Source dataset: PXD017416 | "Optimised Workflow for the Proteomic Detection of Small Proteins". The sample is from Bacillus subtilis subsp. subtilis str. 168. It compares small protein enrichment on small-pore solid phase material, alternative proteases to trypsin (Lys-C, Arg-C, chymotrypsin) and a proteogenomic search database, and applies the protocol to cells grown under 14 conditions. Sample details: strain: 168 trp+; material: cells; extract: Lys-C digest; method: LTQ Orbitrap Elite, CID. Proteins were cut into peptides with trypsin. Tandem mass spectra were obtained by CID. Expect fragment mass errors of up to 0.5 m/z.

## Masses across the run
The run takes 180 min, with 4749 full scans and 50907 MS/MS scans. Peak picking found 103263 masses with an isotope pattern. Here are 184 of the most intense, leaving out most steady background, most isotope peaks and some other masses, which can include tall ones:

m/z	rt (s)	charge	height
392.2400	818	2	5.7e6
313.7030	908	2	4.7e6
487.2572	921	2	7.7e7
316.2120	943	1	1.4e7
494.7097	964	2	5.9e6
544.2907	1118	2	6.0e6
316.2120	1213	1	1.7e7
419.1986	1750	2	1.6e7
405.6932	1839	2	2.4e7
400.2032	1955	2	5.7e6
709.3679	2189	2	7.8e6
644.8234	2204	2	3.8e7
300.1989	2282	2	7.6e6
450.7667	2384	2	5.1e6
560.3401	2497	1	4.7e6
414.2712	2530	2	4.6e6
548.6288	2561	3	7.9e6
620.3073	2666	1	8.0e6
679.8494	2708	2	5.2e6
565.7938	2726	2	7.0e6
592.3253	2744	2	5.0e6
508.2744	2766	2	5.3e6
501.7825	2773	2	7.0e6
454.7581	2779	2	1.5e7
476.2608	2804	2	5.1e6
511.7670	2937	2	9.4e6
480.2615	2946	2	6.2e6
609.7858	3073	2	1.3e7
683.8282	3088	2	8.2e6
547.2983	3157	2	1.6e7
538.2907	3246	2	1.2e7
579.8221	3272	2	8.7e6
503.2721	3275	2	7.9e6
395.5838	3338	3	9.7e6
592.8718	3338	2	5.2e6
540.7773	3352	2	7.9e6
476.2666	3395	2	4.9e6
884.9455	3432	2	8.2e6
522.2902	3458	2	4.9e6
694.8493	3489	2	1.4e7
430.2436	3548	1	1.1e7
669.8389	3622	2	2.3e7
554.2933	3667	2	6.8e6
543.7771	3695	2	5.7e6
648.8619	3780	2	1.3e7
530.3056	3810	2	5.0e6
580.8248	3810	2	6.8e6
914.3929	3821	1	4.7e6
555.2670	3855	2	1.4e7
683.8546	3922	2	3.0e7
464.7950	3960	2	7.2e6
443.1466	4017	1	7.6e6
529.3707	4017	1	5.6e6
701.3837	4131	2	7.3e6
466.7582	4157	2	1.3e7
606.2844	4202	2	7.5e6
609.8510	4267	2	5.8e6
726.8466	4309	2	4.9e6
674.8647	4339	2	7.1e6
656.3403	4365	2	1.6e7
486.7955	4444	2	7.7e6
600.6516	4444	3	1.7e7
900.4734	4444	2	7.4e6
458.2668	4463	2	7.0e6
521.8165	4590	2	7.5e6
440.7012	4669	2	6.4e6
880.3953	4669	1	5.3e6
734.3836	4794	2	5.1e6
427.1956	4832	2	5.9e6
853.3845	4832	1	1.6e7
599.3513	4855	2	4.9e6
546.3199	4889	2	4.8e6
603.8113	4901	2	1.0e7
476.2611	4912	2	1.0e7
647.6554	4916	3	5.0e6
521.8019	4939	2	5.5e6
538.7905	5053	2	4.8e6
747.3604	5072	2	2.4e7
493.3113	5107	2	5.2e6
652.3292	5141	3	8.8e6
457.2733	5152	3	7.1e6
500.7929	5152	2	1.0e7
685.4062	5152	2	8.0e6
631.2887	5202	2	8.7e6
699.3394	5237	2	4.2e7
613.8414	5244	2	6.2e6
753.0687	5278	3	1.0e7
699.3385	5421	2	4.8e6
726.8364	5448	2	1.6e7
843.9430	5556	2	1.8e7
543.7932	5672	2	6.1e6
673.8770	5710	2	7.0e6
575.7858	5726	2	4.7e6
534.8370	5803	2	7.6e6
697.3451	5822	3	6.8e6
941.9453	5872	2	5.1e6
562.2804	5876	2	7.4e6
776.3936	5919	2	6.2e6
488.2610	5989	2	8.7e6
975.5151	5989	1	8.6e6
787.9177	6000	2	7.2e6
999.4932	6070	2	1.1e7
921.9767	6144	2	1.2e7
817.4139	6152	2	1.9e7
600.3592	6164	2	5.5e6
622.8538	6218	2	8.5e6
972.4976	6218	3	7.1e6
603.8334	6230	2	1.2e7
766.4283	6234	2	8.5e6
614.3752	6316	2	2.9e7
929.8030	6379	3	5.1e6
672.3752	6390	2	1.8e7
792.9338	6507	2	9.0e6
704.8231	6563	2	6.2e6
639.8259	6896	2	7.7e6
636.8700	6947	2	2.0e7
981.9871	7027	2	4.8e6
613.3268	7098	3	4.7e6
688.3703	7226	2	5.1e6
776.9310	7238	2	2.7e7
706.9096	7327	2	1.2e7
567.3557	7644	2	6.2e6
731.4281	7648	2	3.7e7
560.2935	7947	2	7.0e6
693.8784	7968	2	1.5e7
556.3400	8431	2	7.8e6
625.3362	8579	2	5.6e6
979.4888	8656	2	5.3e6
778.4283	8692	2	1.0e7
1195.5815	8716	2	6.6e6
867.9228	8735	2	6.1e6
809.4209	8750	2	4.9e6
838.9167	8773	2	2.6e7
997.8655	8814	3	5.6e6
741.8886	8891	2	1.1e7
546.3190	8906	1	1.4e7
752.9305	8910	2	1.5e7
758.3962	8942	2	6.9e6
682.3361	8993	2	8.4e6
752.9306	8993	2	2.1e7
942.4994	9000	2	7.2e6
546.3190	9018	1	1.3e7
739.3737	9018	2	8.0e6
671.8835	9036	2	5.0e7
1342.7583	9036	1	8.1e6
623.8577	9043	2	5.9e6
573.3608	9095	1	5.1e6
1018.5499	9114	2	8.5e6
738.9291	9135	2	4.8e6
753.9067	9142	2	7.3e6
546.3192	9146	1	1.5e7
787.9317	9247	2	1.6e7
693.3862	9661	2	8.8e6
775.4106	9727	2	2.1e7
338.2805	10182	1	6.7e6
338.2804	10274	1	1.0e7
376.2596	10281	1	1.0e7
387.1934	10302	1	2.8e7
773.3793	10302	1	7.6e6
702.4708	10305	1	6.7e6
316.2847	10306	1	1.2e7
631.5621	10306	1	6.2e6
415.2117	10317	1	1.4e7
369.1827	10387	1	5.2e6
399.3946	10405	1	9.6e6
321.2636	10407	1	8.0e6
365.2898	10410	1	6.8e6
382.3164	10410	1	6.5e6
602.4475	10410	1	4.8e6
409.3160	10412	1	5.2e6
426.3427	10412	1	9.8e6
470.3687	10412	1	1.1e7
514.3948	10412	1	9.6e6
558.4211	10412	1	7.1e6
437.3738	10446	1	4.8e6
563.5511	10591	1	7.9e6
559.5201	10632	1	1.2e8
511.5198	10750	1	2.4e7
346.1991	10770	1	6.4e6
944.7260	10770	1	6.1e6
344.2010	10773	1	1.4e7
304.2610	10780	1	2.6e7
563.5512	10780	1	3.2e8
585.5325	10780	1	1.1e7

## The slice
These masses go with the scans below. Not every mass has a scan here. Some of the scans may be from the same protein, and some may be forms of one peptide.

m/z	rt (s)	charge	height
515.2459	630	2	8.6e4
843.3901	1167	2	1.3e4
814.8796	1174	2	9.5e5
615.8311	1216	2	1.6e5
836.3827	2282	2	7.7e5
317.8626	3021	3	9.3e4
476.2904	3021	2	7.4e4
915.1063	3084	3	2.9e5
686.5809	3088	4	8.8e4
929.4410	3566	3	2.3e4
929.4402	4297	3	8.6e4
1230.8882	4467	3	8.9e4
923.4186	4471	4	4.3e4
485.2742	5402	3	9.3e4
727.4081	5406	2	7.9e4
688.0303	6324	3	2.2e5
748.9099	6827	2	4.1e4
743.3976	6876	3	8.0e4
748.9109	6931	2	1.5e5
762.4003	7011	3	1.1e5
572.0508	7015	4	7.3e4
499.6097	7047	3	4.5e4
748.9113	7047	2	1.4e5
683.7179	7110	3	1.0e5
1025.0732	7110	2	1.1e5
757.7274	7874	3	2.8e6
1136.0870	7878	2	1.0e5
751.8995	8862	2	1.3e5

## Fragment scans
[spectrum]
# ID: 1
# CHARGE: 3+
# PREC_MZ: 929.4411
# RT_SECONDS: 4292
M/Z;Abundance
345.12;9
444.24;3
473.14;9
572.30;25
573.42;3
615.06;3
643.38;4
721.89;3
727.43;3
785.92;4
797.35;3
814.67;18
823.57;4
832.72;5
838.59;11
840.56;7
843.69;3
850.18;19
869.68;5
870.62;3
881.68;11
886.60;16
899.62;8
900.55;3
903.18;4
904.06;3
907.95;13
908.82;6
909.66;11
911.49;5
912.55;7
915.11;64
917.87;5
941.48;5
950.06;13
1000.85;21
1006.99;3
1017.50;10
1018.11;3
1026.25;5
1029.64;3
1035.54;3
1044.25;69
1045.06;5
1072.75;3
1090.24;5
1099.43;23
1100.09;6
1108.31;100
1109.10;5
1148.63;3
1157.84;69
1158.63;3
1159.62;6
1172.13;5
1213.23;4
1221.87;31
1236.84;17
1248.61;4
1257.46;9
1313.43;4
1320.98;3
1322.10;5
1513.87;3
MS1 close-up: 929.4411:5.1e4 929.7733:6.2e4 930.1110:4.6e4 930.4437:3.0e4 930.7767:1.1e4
Interpretation: [Carbamyl]-TEAQVQSTAEAGQDVAKEEQAQEPAK
Estimated confidence: 0.85
What each peak is:
  345.12 b3
  444.24 y4
  473.14 b4
  572.30 y5 or b5
  615.06 y11²⁺
  643.38 y6
  785.92 y14²⁺
  814.67 y15²⁺
  838.59 y24³⁺
  850.18 y16²⁺
  881.68 y25³⁺
  950.06 y18²⁺
  1000.85 y19²⁺
  1029.64 y9
  1044.25 y20²⁺
  1072.75 b20²⁺
  1108.31 y21²⁺ or b21²⁺
  1157.84 y22²⁺ or y10
  1159.62 b11
  1172.13 b22²⁺
  1221.87 y23²⁺
  1236.84 b23²⁺
  1257.46 y24²⁺

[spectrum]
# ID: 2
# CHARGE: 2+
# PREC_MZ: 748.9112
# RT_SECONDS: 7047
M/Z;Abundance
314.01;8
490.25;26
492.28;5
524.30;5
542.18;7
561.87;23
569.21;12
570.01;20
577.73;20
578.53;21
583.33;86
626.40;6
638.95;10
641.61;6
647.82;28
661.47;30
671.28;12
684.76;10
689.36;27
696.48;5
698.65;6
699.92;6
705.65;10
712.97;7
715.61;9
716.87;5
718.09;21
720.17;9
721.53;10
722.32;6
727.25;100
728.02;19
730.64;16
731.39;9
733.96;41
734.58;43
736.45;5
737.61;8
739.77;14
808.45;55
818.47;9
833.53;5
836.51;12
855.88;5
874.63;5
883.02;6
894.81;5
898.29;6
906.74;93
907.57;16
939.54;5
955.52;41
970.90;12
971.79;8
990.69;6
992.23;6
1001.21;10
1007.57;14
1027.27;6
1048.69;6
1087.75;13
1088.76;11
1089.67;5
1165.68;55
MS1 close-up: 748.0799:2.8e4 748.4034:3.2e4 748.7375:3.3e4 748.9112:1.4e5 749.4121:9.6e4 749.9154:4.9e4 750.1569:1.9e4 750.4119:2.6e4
Interpretation: TTEPLFFK[Carbamyl]PVFK
Estimated confidence: 0.90
What each peak is:
  314.01 b3-H2O
  490.25 y4
  524.30 b5-H2O
  542.18 b5
  583.33 y9²⁺
  647.82 y10²⁺
  661.47 y5
  671.28 b6-H2O
  689.36 b6
  739.77 precursor-H2O²⁺
  808.45 y6
  818.47 b7-H2O
  836.51 b7
  955.52 y7
  1007.57 b8
  1165.68 y9

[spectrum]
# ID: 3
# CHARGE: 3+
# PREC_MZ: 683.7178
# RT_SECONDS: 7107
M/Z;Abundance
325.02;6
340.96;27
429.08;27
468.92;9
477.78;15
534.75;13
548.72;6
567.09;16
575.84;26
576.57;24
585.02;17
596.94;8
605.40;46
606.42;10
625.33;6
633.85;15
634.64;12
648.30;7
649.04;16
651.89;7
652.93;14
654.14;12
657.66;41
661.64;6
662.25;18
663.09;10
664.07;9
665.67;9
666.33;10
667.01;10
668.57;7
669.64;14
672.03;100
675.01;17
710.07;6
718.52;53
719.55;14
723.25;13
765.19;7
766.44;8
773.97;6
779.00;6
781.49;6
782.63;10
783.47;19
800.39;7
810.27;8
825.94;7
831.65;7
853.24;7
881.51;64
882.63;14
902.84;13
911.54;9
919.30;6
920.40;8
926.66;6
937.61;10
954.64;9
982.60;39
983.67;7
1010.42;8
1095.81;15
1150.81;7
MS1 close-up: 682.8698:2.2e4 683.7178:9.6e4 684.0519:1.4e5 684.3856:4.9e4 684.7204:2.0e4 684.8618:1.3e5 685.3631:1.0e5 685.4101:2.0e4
Interpretation: QVAADQGIK[Carbamyl]LTYLPYVVK
Estimated confidence: 0.90
What each peak is:
  468.92 b9-H2O²⁺
  477.78 b9²⁺
  575.84 b11-H2O²⁺
  585.02 b11²⁺
  605.40 y5
  606.42 y5 iso1
  633.85 y10²⁺
  657.66 b12-H2O²⁺
  666.33 b12²⁺
  710.07 y12-H2O²⁺
  718.52 y6
  719.55 y6 iso1
  723.25 b13²⁺
  766.44 b8-NH3
  773.97 y13-H2O²⁺
  783.47 b8
  831.65 y14-H2O²⁺
  853.24 b15²⁺
  881.51 y7
  882.63 y7 iso1
  902.84 b16²⁺ or y16-H2O²⁺
  911.54 y16²⁺
  954.64 b9
  982.60 y8
  983.67 y8 iso1
  1095.81 y9

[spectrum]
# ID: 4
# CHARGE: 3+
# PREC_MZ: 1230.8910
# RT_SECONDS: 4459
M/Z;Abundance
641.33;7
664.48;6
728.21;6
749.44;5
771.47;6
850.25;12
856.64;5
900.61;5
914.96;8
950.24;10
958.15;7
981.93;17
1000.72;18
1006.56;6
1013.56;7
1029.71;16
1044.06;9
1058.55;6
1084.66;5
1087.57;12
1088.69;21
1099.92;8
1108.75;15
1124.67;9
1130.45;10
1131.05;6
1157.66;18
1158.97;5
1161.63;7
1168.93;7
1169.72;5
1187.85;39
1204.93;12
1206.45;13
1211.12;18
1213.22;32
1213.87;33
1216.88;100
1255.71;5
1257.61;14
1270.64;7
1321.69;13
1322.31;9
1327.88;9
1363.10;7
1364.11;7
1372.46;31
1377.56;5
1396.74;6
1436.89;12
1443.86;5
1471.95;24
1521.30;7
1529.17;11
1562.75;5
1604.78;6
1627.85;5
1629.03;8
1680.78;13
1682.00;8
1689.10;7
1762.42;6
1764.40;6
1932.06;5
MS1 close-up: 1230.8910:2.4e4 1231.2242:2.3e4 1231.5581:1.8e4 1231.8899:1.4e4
Against scan 1, this peptide measures about 904.35 Da heavier. Recurring here: scan 1's y9, y16²⁺, y18²⁺, y19²⁺ and y20²⁺. Moved by the same mass: scan 1's b4 to 1377.56 (b13 here).
Interpretation: [Carbamyl]-GSDESDDAKTEAQVQSTAEAGQDVAKEEQAQEPAK
Estimated confidence: 0.70
What each peak is:
  664.48 y12²⁺
  771.47 y7
  850.25 y16²⁺
  900.61 y8
  950.24 y18²⁺
  981.93 y28³⁺
  1000.72 y19²⁺
  1029.71 y9
  1044.06 y20²⁺
  1087.57 y31³⁺
  1130.45 y32³⁺
  1157.66 y10 or y22²⁺
  1321.69 y25²⁺
  1327.88 y12
  1372.46 y26²⁺
  1377.56 b13
  1471.95 y28²⁺
  1529.17 y29²⁺
  1604.78 b15
  1627.85 y15
  1680.78 y16-H2O

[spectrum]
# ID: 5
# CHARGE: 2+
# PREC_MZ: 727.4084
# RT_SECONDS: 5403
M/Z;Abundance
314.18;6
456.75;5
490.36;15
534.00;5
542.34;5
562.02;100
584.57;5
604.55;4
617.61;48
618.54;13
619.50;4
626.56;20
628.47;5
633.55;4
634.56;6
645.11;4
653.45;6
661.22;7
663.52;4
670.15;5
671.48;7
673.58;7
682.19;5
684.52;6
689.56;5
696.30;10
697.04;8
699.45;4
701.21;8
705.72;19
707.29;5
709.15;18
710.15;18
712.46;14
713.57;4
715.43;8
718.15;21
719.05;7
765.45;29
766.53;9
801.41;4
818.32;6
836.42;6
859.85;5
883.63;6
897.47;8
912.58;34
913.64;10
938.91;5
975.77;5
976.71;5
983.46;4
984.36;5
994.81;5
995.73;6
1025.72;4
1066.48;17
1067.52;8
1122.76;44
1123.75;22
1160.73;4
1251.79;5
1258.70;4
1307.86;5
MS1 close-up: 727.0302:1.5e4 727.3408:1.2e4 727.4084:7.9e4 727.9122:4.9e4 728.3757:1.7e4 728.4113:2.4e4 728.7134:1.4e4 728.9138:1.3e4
Relative to scan 2, this peptide measures about 43.01 Da lighter. Shared peaks include scan 2's b5, b7 and y4. Shifted by that mass, divided by the ion's charge: scan 2's y6 to 765.45, y7 to 912.58, y9 to 1122.76, y9²⁺ to 562.02, y10²⁺ to 626.56.
Interpretation: TTEPLFFKPVFK
Estimated confidence: 0.99
What each peak is:
  314.18 b3-H2O
  490.36 y4
  542.34 b5
  562.02 y9²⁺
  617.61 y10-H2O²⁺
  626.56 y10²⁺
  671.48 b6-H2O
  765.45 y6
  766.53 y6 iso1
  836.42 b7
  912.58 y7
  913.64 y7 iso1
  1025.72 y8
  1122.76 y9
  1123.75 y9 iso1
  1160.73 b10
  1251.79 y10
  1307.86 b11

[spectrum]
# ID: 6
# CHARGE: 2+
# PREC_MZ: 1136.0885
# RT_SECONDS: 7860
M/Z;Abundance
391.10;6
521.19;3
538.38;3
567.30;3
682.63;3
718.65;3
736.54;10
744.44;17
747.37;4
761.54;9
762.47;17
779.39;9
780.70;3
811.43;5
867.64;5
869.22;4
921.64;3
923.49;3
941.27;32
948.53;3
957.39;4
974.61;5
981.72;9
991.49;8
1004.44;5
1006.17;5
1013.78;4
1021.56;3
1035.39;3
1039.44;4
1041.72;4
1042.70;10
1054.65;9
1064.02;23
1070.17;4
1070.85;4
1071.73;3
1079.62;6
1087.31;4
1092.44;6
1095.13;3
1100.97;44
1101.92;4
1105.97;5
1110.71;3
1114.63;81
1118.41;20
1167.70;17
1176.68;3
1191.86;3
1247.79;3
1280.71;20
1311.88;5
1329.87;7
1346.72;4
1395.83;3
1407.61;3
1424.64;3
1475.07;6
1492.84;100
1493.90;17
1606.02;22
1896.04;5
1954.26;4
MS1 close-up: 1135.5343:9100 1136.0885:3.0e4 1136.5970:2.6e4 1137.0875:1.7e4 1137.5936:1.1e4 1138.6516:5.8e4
Interpretation: [Carbamyl]-AFEFKLPDIGEGIHEGEIVK
Estimated confidence: 0.80
What each peak is:
  391.10 b3
  538.38 b4
  761.54 b6-H2O
  762.47 b6-NH3
  779.39 b6
  811.43 y7
  867.64 y16²⁺
  941.27 y17²⁺
  974.61 b8-NH3
  981.72 y9
  991.49 b8
  1110.71 y10
  1167.70 y11
  1280.71 y12
  1329.87 b12-H2O
  1395.83 y13
  1492.84 y14
  1493.90 y14 iso1
  1606.02 y15
  1896.04 b17-NH3

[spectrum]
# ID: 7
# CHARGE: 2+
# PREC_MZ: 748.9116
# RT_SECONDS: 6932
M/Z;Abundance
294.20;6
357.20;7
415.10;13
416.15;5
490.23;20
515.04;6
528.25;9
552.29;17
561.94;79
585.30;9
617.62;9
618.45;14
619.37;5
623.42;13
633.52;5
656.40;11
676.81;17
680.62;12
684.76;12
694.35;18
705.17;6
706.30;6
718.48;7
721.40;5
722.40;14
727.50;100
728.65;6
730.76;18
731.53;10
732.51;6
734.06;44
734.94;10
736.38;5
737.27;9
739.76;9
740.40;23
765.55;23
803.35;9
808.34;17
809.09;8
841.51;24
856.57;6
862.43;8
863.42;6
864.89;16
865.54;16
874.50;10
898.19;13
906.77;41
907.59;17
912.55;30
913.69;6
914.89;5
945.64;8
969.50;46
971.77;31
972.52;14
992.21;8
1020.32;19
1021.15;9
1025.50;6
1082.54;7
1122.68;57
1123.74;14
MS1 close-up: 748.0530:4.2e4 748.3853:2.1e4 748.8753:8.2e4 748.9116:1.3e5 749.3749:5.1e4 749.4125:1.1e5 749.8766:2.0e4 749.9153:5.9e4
Against scan 5, this peptide measures about 43.01 Da heavier. Recurring here: scan 5's y4, y6, y7, y8, y9 and y9²⁺. Moved by the same mass: scan 5's b5 to 585.30.
Interpretation: [Carbamyl]-TTEPLFFKPVFK
Estimated confidence: 0.85
What each peak is:
  294.20 y2
  357.20 b3-H2O
  490.23 y4
  561.94 y9²⁺
  585.30 b5
  618.45 y5
  619.37 y5 iso1
  676.81 y11²⁺
  765.55 y6
  912.55 y7
  913.69 y7 iso1
  1025.50 y8
  1122.68 y9
  1123.74 y9 iso1

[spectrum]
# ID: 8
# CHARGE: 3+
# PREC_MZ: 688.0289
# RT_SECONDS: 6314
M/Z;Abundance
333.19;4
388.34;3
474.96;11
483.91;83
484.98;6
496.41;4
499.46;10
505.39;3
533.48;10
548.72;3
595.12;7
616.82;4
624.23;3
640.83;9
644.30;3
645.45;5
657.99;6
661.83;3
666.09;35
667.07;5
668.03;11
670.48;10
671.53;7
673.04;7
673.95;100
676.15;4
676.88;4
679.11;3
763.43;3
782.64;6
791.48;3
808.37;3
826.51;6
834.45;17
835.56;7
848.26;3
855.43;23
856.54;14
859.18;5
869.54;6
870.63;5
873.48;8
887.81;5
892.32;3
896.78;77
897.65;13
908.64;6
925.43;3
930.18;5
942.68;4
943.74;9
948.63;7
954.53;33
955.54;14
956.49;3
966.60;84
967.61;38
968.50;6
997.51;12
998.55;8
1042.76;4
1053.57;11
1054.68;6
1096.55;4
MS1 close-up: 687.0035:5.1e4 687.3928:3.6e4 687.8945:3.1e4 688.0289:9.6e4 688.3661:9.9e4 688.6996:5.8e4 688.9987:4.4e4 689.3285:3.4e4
Interpretation: [Carbamyl]-VKPGDFFYVPSGTVHAIGK
Estimated confidence: 0.80
Lower-ranked matches: VK[Carbamyl]PGDFFYVPSGTVHAIGK (0.05)
What each peak is (top candidate):
  388.34 y4
  474.96 y10-H2O²⁺
  483.91 y10²⁺
  499.46 b8²⁺
  533.48 y11²⁺
  640.83 b11²⁺ or y18³⁺
  670.48 b6-NH3
  834.45 b7
  835.56 b7 iso1
  869.54 y9
  873.48 b16²⁺
  896.78 y17²⁺
  930.18 b17²⁺
  966.60 y10
  967.61 y10 iso1
  997.51 b8
  998.55 b8 iso1
  1096.55 b9

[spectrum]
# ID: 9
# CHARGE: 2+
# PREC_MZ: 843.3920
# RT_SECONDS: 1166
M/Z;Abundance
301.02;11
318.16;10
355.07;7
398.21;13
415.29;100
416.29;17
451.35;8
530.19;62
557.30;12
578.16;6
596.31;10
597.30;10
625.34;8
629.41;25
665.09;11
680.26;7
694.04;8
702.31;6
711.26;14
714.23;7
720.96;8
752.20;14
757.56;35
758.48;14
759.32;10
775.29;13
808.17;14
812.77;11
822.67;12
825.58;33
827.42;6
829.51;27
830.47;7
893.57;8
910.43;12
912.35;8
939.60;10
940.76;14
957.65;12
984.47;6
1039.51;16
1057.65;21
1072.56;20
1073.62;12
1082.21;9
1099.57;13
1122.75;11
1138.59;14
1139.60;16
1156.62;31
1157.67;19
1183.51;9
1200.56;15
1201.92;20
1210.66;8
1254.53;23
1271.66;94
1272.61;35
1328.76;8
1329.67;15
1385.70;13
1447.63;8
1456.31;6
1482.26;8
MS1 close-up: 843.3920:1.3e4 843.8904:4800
Interpretation: none found

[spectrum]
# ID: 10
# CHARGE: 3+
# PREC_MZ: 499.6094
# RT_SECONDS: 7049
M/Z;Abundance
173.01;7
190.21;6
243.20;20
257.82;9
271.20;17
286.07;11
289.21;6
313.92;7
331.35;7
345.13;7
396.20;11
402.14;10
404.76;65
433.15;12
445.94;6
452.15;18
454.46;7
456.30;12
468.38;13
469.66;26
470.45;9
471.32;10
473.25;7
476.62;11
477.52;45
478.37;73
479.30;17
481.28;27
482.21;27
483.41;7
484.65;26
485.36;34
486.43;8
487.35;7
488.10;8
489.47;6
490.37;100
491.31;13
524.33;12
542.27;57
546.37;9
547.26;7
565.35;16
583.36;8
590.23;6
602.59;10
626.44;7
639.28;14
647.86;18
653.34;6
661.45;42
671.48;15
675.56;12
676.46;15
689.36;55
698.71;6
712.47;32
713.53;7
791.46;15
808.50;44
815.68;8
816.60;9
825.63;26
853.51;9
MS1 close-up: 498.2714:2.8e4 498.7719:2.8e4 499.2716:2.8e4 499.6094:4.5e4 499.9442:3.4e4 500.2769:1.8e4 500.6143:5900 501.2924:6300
Same neutral mass as scan 2, in a different charge state and at about the same time. The peaks in common include that scan's b5, b6, y4, y5, y6, y9²⁺ and y10²⁺.
Interpretation: TTEPLFFK[Carbamyl]PVFK
Estimated confidence: 0.90
What each peak is:
  331.35 y5²⁺
  345.13 b6²⁺
  404.76 y6²⁺
  473.25 y4-NH3
  478.37 y7²⁺
  490.37 y4
  491.31 y4 iso1
  524.33 b5-H2O
  542.27 b5
  583.36 y9²⁺
  602.59 b10²⁺
  647.86 y10²⁺
  661.45 y5
  689.36 b6
  791.46 y6-NH3
  808.50 y6

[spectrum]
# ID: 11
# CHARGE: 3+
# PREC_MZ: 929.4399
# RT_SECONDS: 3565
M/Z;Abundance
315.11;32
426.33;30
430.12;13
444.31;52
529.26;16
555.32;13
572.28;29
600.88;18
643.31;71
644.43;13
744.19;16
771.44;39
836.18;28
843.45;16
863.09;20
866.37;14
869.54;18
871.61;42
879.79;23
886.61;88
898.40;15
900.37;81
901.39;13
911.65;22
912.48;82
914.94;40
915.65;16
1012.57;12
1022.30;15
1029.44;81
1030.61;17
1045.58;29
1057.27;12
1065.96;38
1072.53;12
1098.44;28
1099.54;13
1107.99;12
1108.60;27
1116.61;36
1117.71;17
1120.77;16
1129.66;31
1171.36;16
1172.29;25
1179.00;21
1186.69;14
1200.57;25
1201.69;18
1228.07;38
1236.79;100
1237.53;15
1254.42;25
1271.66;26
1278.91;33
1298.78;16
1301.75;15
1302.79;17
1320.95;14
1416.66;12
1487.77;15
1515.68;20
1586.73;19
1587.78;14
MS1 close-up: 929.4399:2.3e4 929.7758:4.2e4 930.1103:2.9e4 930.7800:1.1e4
The same precursor as scan 1, but 12 min earlier. A modification may sit on another residue here, which would move the fragments between the two sites. Shared peaks include scan 1's b20²⁺, b22²⁺, b23²⁺, y4, y6 and y9.
Interpretation: TEAQVQSTAEAGQDVAK[Carbamyl]EEQAQEPAK
Estimated confidence: 0.90
What each peak is:
  315.11 y3
  430.12 b4
  444.31 y4
  529.26 b5
  555.32 y5-NH3
  572.28 y5
  600.88 y10²⁺
  643.31 y6
  644.43 y6 iso1
  744.19 b7
  771.44 y7
  836.18 y15²⁺
  871.61 y16²⁺
  879.79 b17²⁺
  898.40 b9-H2O
  900.37 y8
  901.39 y8 iso1
  1022.30 y19²⁺
  1029.44 y9
  1030.61 y9 iso1
  1045.58 b10
  1065.96 y20²⁺
  1072.53 b20²⁺
  1098.44 b11-H2O
  1099.54 b11-H2O iso1
  1107.99 b21²⁺
  1116.61 b11
  1117.71 b11 iso1
  1129.66 y21²⁺
  1172.29 b22²⁺
  1179.00 y22²⁺
  1200.57 y10
  1201.69 y10 iso1
  1236.79 b23²⁺
  1271.66 y11
  1278.91 y24²⁺
  1301.75 b13
  1320.95 b25²⁺
  1416.66 b14
  1515.68 b15
  1586.73 b16
  1587.78 b16 iso1

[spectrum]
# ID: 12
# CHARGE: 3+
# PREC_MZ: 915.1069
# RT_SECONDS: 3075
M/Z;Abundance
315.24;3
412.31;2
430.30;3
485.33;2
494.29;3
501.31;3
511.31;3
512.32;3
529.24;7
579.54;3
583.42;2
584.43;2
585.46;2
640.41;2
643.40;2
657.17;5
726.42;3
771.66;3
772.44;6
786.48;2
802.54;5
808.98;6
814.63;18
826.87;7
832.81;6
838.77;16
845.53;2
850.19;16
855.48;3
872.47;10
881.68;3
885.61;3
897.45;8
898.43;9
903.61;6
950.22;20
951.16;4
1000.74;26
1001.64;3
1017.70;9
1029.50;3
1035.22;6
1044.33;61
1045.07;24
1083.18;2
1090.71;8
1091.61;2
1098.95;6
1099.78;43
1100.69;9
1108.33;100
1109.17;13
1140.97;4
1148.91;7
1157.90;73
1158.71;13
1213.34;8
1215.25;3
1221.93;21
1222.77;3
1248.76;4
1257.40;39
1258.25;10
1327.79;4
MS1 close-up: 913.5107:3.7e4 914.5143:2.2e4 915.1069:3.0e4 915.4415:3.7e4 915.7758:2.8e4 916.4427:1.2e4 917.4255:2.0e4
Compared with scan 11, this peptide measures about 43.00 Da lighter. The peaks in common include scan 11's b4, b5, y3, y6 and y9. Moved by the same mass, divided by the ion's charge: that scan's b23²⁺ to 1215.25, y15²⁺ to 814.63, y16²⁺ to 850.19, y19²⁺ to 1000.74, y20²⁺ to 1044.33.
Interpretation: TEAQVQSTAEAGQDVAKEEQAQEPAK
Estimated confidence: 0.99
What each peak is:
  315.24 y3
  430.30 b4
  511.31 b5-H2O
  512.32 b5-NH3
  529.24 b5
  643.40 y6
  657.17 b6
  726.42 b7-H2O
  814.63 y15²⁺
  838.77 y24³⁺
  845.53 b8
  850.19 y16²⁺
  898.43 b9-H2O
  950.22 y18²⁺
  1000.74 y19²⁺
  1029.50 y9
  1044.33 y20²⁺
  1108.33 y21²⁺
  1157.90 y22²⁺
  1215.25 b23²⁺
  1221.93 y23²⁺
  1257.40 y24²⁺
  1327.79 y12

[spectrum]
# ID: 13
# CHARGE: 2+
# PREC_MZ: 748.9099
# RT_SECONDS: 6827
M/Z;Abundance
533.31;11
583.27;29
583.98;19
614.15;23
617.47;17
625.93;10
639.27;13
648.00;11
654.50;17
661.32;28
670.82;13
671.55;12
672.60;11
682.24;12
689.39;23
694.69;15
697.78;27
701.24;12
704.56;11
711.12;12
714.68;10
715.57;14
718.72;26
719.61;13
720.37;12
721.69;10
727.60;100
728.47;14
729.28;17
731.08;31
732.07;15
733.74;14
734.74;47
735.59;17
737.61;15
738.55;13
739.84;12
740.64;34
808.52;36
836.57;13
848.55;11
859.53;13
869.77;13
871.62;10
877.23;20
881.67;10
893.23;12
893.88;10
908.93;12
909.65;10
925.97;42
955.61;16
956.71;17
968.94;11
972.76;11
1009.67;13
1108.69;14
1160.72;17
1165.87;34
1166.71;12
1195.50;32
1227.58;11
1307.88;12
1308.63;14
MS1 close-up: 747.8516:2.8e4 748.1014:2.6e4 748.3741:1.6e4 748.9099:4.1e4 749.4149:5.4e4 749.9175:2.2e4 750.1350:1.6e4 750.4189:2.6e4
Interpretation: unidentified

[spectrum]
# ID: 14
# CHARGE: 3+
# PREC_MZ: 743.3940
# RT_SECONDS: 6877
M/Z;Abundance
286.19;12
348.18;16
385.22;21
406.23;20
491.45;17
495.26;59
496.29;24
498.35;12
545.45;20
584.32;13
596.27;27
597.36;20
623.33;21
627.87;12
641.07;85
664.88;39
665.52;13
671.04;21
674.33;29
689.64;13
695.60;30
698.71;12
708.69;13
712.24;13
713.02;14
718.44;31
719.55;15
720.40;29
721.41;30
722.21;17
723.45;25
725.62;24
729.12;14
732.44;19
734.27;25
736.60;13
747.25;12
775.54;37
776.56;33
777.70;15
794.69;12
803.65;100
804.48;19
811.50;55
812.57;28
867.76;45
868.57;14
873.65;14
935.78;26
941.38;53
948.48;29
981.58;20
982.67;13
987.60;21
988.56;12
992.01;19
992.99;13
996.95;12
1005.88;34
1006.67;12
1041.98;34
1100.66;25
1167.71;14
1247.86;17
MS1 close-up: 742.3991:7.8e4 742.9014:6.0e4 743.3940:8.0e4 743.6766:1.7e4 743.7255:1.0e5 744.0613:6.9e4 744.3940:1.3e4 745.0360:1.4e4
Interpretation: AFEFKLPDIGEGIHEGEIVK
Estimated confidence: 0.99
What each peak is:
  348.18 b3
  406.23 y7²⁺
  491.45 y9²⁺
  495.26 b4
  496.29 b4 iso1
  545.45 y5
  584.32 y11²⁺
  623.33 b5
  627.87 y17³⁺
  641.07 y12²⁺
  671.04 y18³⁺
  674.33 y6
  698.71 y13²⁺
  718.44 b6-H2O
  719.55 b6-H2O iso1
  736.60 b6
  747.25 y14²⁺
  803.65 y15²⁺
  811.50 y7
  812.57 y7 iso1
  867.76 y16²⁺
  935.78 b17²⁺
  941.38 y17²⁺
  948.48 b8
  981.58 y9
  982.67 y9 iso1
  992.01 b18²⁺
  1005.88 y18²⁺
  1041.98 b19²⁺
  1167.71 y11

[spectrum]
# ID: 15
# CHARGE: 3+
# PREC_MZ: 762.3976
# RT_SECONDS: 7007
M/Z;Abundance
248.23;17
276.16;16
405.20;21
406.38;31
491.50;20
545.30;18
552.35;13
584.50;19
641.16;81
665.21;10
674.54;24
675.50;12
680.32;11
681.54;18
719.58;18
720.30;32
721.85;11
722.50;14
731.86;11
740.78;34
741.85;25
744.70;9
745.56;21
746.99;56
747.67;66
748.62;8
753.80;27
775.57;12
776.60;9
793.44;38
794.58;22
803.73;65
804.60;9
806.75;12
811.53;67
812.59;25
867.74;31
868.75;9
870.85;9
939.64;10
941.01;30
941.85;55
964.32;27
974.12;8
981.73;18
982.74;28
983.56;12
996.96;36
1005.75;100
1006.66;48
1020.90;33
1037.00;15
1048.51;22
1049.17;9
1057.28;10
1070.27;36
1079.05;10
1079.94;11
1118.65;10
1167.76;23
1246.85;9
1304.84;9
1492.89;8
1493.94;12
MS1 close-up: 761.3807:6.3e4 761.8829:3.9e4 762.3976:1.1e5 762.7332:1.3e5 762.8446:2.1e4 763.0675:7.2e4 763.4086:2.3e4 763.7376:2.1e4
Relative to scan 14, this peptide measures about 57.01 Da heavier. Recurring here: that scan's y11, y11²⁺, y12²⁺, y14²⁺, y15²⁺, y16²⁺, y17²⁺ and y18²⁺. Shifted by that mass, divided by the ion's charge: that scan's b3 to 405.20, b4 to 552.35, b6 to 793.44, b17²⁺ to 964.32, b18²⁺ to 1020.90.
Interpretation: [Carbamidomethyl]-AFEFKLPDIGEGIHEGEIVK
Estimated confidence: 0.85
What each peak is:
  248.23 a2
  276.16 b2
  405.20 b3
  406.38 y7²⁺
  491.50 y9²⁺
  552.35 b4
  584.50 y11²⁺
  641.16 y12²⁺
  674.54 y6
  675.50 y6 iso1
  681.54 b12²⁺
  746.99 y14²⁺
  775.57 b6-H2O
  793.44 b6
  803.73 y15²⁺
  806.75 b14²⁺
  811.53 y7
  812.59 y7 iso1
  867.74 y16²⁺
  941.01 y17²⁺
  964.32 b17²⁺
  981.73 y9
  1005.75 y18²⁺
  1020.90 b18²⁺
  1070.27 b19²⁺
  1079.05 y19²⁺
  1118.65 b9
  1167.76 y11
  1304.84 b11
  1492.89 y14

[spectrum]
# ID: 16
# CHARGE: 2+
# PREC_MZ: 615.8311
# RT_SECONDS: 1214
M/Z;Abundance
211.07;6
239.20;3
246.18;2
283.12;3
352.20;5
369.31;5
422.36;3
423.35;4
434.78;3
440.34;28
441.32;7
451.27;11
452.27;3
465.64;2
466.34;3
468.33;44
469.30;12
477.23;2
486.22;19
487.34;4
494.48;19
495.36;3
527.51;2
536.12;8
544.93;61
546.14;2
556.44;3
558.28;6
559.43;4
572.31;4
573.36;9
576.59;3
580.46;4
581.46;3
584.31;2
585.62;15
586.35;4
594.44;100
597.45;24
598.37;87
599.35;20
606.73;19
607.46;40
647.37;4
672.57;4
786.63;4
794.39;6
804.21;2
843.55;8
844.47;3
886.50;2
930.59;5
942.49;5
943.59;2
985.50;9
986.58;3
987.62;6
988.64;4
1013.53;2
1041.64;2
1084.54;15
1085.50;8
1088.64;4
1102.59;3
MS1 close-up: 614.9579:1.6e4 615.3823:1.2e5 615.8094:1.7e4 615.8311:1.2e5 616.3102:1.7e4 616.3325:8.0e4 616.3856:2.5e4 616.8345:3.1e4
Interpretation: [Carbamyl]-VTGSGNNGRVVK
Estimated confidence: 0.85
What each peak is:
  246.18 y2
  283.12 b3-H2O
  494.48 y10²⁺
  544.93 y11²⁺
  558.28 y5
  606.73 precursor-H2O²⁺
  672.57 y6
  843.55 y8
  844.47 y8 iso1
  886.50 b9
  930.59 y9
  985.50 b10
  986.58 b10 iso1
  987.62 y10
  988.64 y10 iso1
  1084.54 b11
  1085.50 b11 iso1
  1088.64 y11

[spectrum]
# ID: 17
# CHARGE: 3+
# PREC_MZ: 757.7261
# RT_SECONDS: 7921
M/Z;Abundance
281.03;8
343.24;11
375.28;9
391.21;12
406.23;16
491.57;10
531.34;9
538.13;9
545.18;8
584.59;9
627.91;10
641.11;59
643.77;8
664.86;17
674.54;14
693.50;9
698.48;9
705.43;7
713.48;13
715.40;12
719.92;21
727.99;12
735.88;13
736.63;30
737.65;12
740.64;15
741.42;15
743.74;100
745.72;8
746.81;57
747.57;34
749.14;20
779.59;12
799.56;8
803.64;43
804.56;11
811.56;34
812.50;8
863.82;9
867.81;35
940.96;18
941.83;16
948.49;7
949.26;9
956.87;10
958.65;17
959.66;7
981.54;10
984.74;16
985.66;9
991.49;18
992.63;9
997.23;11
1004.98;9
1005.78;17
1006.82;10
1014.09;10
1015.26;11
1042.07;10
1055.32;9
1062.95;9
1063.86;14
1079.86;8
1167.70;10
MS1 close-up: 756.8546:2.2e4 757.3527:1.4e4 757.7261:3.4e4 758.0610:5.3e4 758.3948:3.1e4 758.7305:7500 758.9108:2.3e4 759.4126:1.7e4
Relative to scan 15, this peptide measures about 14.01 Da lighter. The peaks in common include that scan's y9²⁺, y11, y11²⁺, y12²⁺, y14²⁺, y15²⁺, y16²⁺ and y18²⁺. Shifted by that mass, divided by the ion's charge: that scan's b3 to 391.21, b6 to 779.59, b14²⁺ to 799.56.
Interpretation: [Carbamyl]-AFEFKLPDIGEGIHEGEIVK
Estimated confidence: 0.80
What each peak is:
  391.21 b3
  491.57 y9²⁺
  584.59 y11²⁺
  641.11 y12²⁺
  674.54 y6
  698.48 y13²⁺
  746.81 y14²⁺
  779.59 b6
  799.56 b14²⁺
  803.64 y15²⁺
  811.56 y7
  812.50 y7 iso1
  867.81 y16²⁺
  981.54 y9
  991.49 b8
  992.63 b8 iso1
  1005.78 y18²⁺
  1167.70 y11

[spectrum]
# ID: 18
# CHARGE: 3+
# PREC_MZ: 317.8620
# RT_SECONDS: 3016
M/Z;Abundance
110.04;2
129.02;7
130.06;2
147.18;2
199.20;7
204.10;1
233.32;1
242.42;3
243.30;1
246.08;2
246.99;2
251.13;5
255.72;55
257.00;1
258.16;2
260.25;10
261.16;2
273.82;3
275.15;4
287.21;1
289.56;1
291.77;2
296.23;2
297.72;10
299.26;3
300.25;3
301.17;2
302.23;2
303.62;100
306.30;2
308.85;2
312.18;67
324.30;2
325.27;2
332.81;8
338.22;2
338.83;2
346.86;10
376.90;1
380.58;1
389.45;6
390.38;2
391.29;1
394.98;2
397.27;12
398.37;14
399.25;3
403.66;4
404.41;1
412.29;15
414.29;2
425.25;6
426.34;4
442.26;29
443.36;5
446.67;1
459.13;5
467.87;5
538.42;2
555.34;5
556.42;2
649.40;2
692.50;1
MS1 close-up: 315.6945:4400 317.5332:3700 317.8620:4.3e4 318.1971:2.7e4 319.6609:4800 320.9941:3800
Interpretation: [Carbamyl]-LRELHLK
Estimated confidence: 0.90
What each peak is:
  110.04 immonium H
  147.18 y1
  255.72 y4²⁺
  260.25 y2
  312.18 precursor-H2O³⁺
  346.86 b5²⁺
  397.27 y3
  398.37 y6²⁺
  425.25 b3-NH3
  442.26 b3
  443.36 b3 iso1
  555.34 b4
  556.42 b4 iso1

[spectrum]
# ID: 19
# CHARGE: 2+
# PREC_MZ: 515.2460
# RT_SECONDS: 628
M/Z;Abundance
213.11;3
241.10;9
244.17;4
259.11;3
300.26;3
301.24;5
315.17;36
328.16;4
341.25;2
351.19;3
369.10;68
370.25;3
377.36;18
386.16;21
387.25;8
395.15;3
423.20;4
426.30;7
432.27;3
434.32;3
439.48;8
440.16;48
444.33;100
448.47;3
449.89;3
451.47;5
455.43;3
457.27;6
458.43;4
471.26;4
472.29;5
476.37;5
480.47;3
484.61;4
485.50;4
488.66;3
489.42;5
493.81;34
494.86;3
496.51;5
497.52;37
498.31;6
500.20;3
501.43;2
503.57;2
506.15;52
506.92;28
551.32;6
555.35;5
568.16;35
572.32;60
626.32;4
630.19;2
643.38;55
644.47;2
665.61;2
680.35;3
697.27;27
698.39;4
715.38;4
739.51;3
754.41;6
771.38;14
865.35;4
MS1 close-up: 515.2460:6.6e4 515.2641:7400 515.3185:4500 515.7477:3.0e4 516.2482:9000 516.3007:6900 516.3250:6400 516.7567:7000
Against scan 11, the neutral mass is about 1756.82 Da lighter. The peaks in common include that scan's y3, y4, y5, y6 and y7.
Interpretation: EEQAQEPAK
Estimated confidence: 0.99
What each peak is:
  241.10 b2-H2O
  259.11 b2
  315.17 y3
  369.10 b3-H2O
  377.36 y7-H2O²⁺
  386.16 y7²⁺
  426.30 y4-H2O
  440.16 b4-H2O
  444.33 y4
  506.15 precursor-H2O²⁺
  555.35 y5-NH3
  572.32 y5
  626.32 y6-NH3
  643.38 y6
  644.47 y6 iso1
  697.27 b6-H2O
  698.39 b6-H2O iso1
  715.38 b6
  754.41 y7-NH3
  771.38 y7
  865.35 b8-H2O

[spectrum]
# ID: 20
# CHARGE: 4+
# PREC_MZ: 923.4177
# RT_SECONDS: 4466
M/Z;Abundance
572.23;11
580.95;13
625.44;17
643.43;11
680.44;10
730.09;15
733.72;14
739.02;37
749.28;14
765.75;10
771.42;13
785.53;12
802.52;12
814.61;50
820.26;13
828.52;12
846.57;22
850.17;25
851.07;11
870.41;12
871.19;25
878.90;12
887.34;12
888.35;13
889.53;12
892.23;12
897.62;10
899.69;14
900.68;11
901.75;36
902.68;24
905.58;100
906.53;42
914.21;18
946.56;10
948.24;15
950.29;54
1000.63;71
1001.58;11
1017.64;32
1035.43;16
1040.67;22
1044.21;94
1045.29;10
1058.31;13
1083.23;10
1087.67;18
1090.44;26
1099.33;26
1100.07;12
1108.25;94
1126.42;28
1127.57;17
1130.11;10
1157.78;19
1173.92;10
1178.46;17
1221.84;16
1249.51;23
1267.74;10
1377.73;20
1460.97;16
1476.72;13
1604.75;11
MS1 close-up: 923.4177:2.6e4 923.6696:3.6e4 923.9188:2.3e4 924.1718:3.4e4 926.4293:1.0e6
Compared with scan 1, the neutral mass is about 904.34 Da heavier. The peaks in common include scan 1's y6, y15²⁺, y16²⁺, y18²⁺, y19²⁺, y20²⁺ and y23²⁺. Shifted by that mass: scan 1's b3 to 1249.51 (b12 here), b4 to 1377.73 (b13 here).
Interpretation: [Carbamyl]-GSDESDDAKTEAQVQSTAEAGQDVAKEEQAQEPAK
Estimated confidence: 0.80
What each peak is:
  625.44 b12²⁺ or y6-H2O
  643.43 y6
  739.02 b14²⁺
  749.28 b7
  771.42 y7
  814.61 y15²⁺
  820.26 b8
  846.57 b16²⁺
  850.17 y16²⁺
  905.58 y17-H2O²⁺
  950.29 y18²⁺
  1000.63 y19²⁺
  1044.21 y20²⁺
  1108.25 y21²⁺
  1157.78 y10 or y22²⁺
  1178.46 b11
  1221.84 y23²⁺
  1249.51 b12
  1267.74 b25²⁺
  1377.73 b13
  1460.97 b28²⁺
  1476.72 b14
  1604.75 b15

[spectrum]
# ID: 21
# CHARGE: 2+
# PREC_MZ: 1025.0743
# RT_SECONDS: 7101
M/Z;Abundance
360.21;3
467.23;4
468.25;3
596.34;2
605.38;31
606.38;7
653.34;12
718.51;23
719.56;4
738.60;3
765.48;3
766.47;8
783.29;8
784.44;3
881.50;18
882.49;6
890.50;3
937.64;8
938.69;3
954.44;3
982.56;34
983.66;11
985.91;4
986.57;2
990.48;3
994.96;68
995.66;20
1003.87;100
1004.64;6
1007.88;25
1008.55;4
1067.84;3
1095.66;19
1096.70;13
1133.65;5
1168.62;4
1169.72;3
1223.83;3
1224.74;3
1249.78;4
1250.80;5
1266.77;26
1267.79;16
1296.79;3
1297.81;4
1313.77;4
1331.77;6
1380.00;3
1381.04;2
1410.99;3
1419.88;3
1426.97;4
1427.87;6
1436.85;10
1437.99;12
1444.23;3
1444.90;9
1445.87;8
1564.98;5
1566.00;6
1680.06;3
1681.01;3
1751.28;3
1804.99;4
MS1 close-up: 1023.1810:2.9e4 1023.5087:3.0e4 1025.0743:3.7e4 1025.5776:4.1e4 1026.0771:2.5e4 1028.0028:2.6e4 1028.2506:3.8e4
The same neutral mass as scan 3, at another charge and at about the same time. The peaks in common include scan 3's b9, y5, y6, y7, y8 and y9.
Interpretation: QVAADQGIK[Carbamyl]LTYLPYVVK
Estimated confidence: 0.90
What each peak is:
  467.23 b5-H2O
  596.34 b6-NH3
  605.38 y5
  606.38 y5 iso1
  653.34 b7-NH3
  718.51 y6
  719.56 y6 iso1
  765.48 b8-H2O
  766.47 b8-NH3
  881.50 y7
  882.49 y7 iso1
  954.44 b9
  982.56 y8
  983.66 y8 iso1
  1095.66 y9
  1096.70 y9 iso1
  1168.62 b11
  1169.72 b11 iso1
  1249.78 y10-NH3
  1266.77 y10
  1267.79 y10 iso1
  1313.77 b12-H2O
  1331.77 b12
  1419.88 y12-NH3
  1427.87 b13-NH3
  1436.85 y12
  1444.90 b13
  1445.87 b13 iso1
  1564.98 y13
  1680.06 y14
  1681.01 y14 iso1
  1804.99 y16-NH3

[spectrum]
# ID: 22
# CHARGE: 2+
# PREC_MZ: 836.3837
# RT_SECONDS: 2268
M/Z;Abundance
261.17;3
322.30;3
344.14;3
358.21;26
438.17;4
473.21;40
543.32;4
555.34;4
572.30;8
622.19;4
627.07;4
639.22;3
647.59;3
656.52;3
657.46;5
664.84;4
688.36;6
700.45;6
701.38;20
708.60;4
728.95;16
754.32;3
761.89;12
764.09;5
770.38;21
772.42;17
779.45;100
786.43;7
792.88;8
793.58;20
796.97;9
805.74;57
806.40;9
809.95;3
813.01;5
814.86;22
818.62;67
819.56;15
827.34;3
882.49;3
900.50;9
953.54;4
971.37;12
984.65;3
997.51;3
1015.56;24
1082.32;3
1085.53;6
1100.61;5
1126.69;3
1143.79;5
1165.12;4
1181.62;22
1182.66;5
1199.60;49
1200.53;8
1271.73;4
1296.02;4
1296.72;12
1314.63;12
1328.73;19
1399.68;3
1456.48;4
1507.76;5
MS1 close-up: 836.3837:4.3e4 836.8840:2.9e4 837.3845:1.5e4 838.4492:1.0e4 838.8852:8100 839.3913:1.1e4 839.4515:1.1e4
Interpretation: [Carbamyl]-ATGAGQQDQAEVDPNK
Estimated confidence: 0.90
What each peak is:
  261.17 y2
  344.14 b4
  358.21 y3
  473.21 y4
  555.34 y5-NH3
  572.30 y5 or y10²⁺
  639.22 b7-H2O
  657.46 b7
  664.84 y12²⁺
  700.45 y13²⁺
  701.38 y6
  728.95 y14²⁺
  754.32 b8-H2O
  770.38 y15-H2O²⁺
  772.42 y7 or b8
  779.45 y15²⁺
  900.50 y8
  953.54 b10-H2O
  971.37 b10
  997.51 y9-H2O
  1015.56 y9
  1100.61 b11
  1181.62 b12-H2O
  1199.60 b12
  1200.53 b12 iso1
  1271.73 y11
  1296.72 b13-H2O
  1314.63 b13
  1328.73 y12
  1399.68 y13
  1507.76 b15-H2O

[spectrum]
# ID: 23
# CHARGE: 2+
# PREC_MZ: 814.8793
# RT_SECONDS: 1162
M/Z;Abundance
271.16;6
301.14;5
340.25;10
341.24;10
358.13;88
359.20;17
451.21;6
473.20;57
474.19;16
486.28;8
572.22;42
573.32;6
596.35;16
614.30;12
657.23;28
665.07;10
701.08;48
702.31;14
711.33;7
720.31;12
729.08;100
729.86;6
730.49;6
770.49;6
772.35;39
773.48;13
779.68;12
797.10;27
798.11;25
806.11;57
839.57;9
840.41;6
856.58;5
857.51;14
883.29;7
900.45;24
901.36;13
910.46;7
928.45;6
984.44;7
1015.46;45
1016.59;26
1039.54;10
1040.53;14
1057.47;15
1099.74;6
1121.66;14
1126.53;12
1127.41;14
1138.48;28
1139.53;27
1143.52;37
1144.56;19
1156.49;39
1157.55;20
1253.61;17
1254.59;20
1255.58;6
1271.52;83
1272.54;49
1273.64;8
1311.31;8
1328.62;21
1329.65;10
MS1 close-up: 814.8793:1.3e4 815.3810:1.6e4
Relative to scan 22, this peptide measures about 43.01 Da lighter. Recurring here: scan 22's y4, y8, y9, y11, y12, y12²⁺ and y14²⁺. Moved by the same mass: scan 22's b4 to 301.14, b7 to 614.30, b10 to 928.45, b11 to 1057.47, b12 to 1156.49.
Interpretation: ATGAGQQDQAEVDPNK
Estimated confidence: 0.99
What each peak is:
  301.14 b4
  340.25 y3-H2O or b5-H2O
  358.13 y3 or b5
  451.21 y8²⁺
  473.20 y4
  474.19 y4 iso1
  486.28 b6
  572.22 y5
  573.32 y5 iso1
  596.35 b7-H2O
  614.30 b7
  665.07 y12²⁺
  711.33 b8-H2O
  729.08 y14²⁺
  770.49 y15-H2O²⁺
  772.35 y7
  773.48 y7 iso1
  806.11 precursor-H2O²⁺
  883.29 y8-NH3
  900.45 y8
  901.36 y8 iso1
  910.46 b10-H2O
  928.45 b10
  1015.46 y9
  1016.59 y9 iso1
  1057.47 b11
  1126.53 y10-NH3
  1138.48 b12-H2O
  1143.52 y10
  1144.56 y10 iso1
  1156.49 b12
  1157.55 b12 iso1
  1253.61 y11-H2O or b13-H2O
  1254.59 y11-NH3 or b13-NH3
  1271.52 y11
  1272.54 y11 iso1
  1328.62 y12
  1329.65 y12 iso1

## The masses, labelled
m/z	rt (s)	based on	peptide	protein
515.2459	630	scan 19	EEQAQEPAK	pdhC
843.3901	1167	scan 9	no label	-
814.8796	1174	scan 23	ATGAGQQDQAEVDPNK	pdhC
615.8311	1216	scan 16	[Carbamyl]-VTGSGNNGRVVK	pdhC
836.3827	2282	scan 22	[Carbamyl]-ATGAGQQDQAEVDPNK	pdhC
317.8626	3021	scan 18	[Carbamyl]-LRELHLK	manA
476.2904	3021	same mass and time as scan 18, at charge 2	[Carbamyl]-LRELHLK	manA
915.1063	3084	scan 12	TEAQVQSTAEAGQDVAKEEQAQEPAK	pdhC
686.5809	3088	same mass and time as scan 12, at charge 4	TEAQVQSTAEAGQDVAKEEQAQEPAK	pdhC
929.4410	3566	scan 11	TEAQVQSTAEAGQDVAK[Carbamyl]EEQAQEPAK	pdhC
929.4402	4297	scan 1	[Carbamyl]-TEAQVQSTAEAGQDVAKEEQAQEPAK	pdhC
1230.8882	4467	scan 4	[Carbamyl]-GSDESDDAKTEAQVQSTAEAGQDVAKEEQAQEPAK (uncertain)	pdhC, if the peptide is right
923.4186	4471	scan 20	[Carbamyl]-GSDESDDAKTEAQVQSTAEAGQDVAKEEQAQEPAK (uncertain)	pdhC, if the peptide is right
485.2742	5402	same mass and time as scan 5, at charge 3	TTEPLFFKPVFK	manA
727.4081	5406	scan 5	TTEPLFFKPVFK	manA
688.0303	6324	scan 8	[Carbamyl]-VKPGDFFYVPSGTVHAIGK (site uncertain)	manA
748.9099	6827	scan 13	no label	-
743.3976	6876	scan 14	AFEFKLPDIGEGIHEGEIVK	pdhC
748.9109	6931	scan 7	[Carbamyl]-TTEPLFFKPVFK	manA
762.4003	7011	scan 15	[Carbamidomethyl]-AFEFKLPDIGEGIHEGEIVK	pdhC
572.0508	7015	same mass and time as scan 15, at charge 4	[Carbamidomethyl]-AFEFKLPDIGEGIHEGEIVK	pdhC
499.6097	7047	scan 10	TTEPLFFK[Carbamyl]PVFK	manA
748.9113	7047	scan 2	TTEPLFFK[Carbamyl]PVFK	manA
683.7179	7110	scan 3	QVAADQGIK[Carbamyl]LTYLPYVVK	pdhC
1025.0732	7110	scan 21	QVAADQGIK[Carbamyl]LTYLPYVVK	pdhC
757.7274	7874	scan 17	[Carbamyl]-AFEFKLPDIGEGIHEGEIVK (uncertain)	pdhC, if the peptide is right
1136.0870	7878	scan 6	[Carbamyl]-AFEFKLPDIGEGIHEGEIVK (uncertain)	pdhC, if the peptide is right
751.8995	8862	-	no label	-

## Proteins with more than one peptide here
- Scans 1, 3, 11, 12, 14, 15, 16, 19, 21, 22 and 23: 6 peptides of Dihydrolipoyllysine-residue acetyltransferase component of pyruvate dehydrogenase complex (pdhC, P21883). These scans cover residues 2-21, 97-138, 160-171 and 258-275 of its 442 residues. Scans 4, 6, 17 and 20 may belong here too.
- Scans 2, 5, 7, 8, 10 and 18: 3 peptides of Mannose-6-phosphate isomerase ManA (manA, O31646). These scans cover residues 2-13, 158-176 and 205-211 of its 315 residues.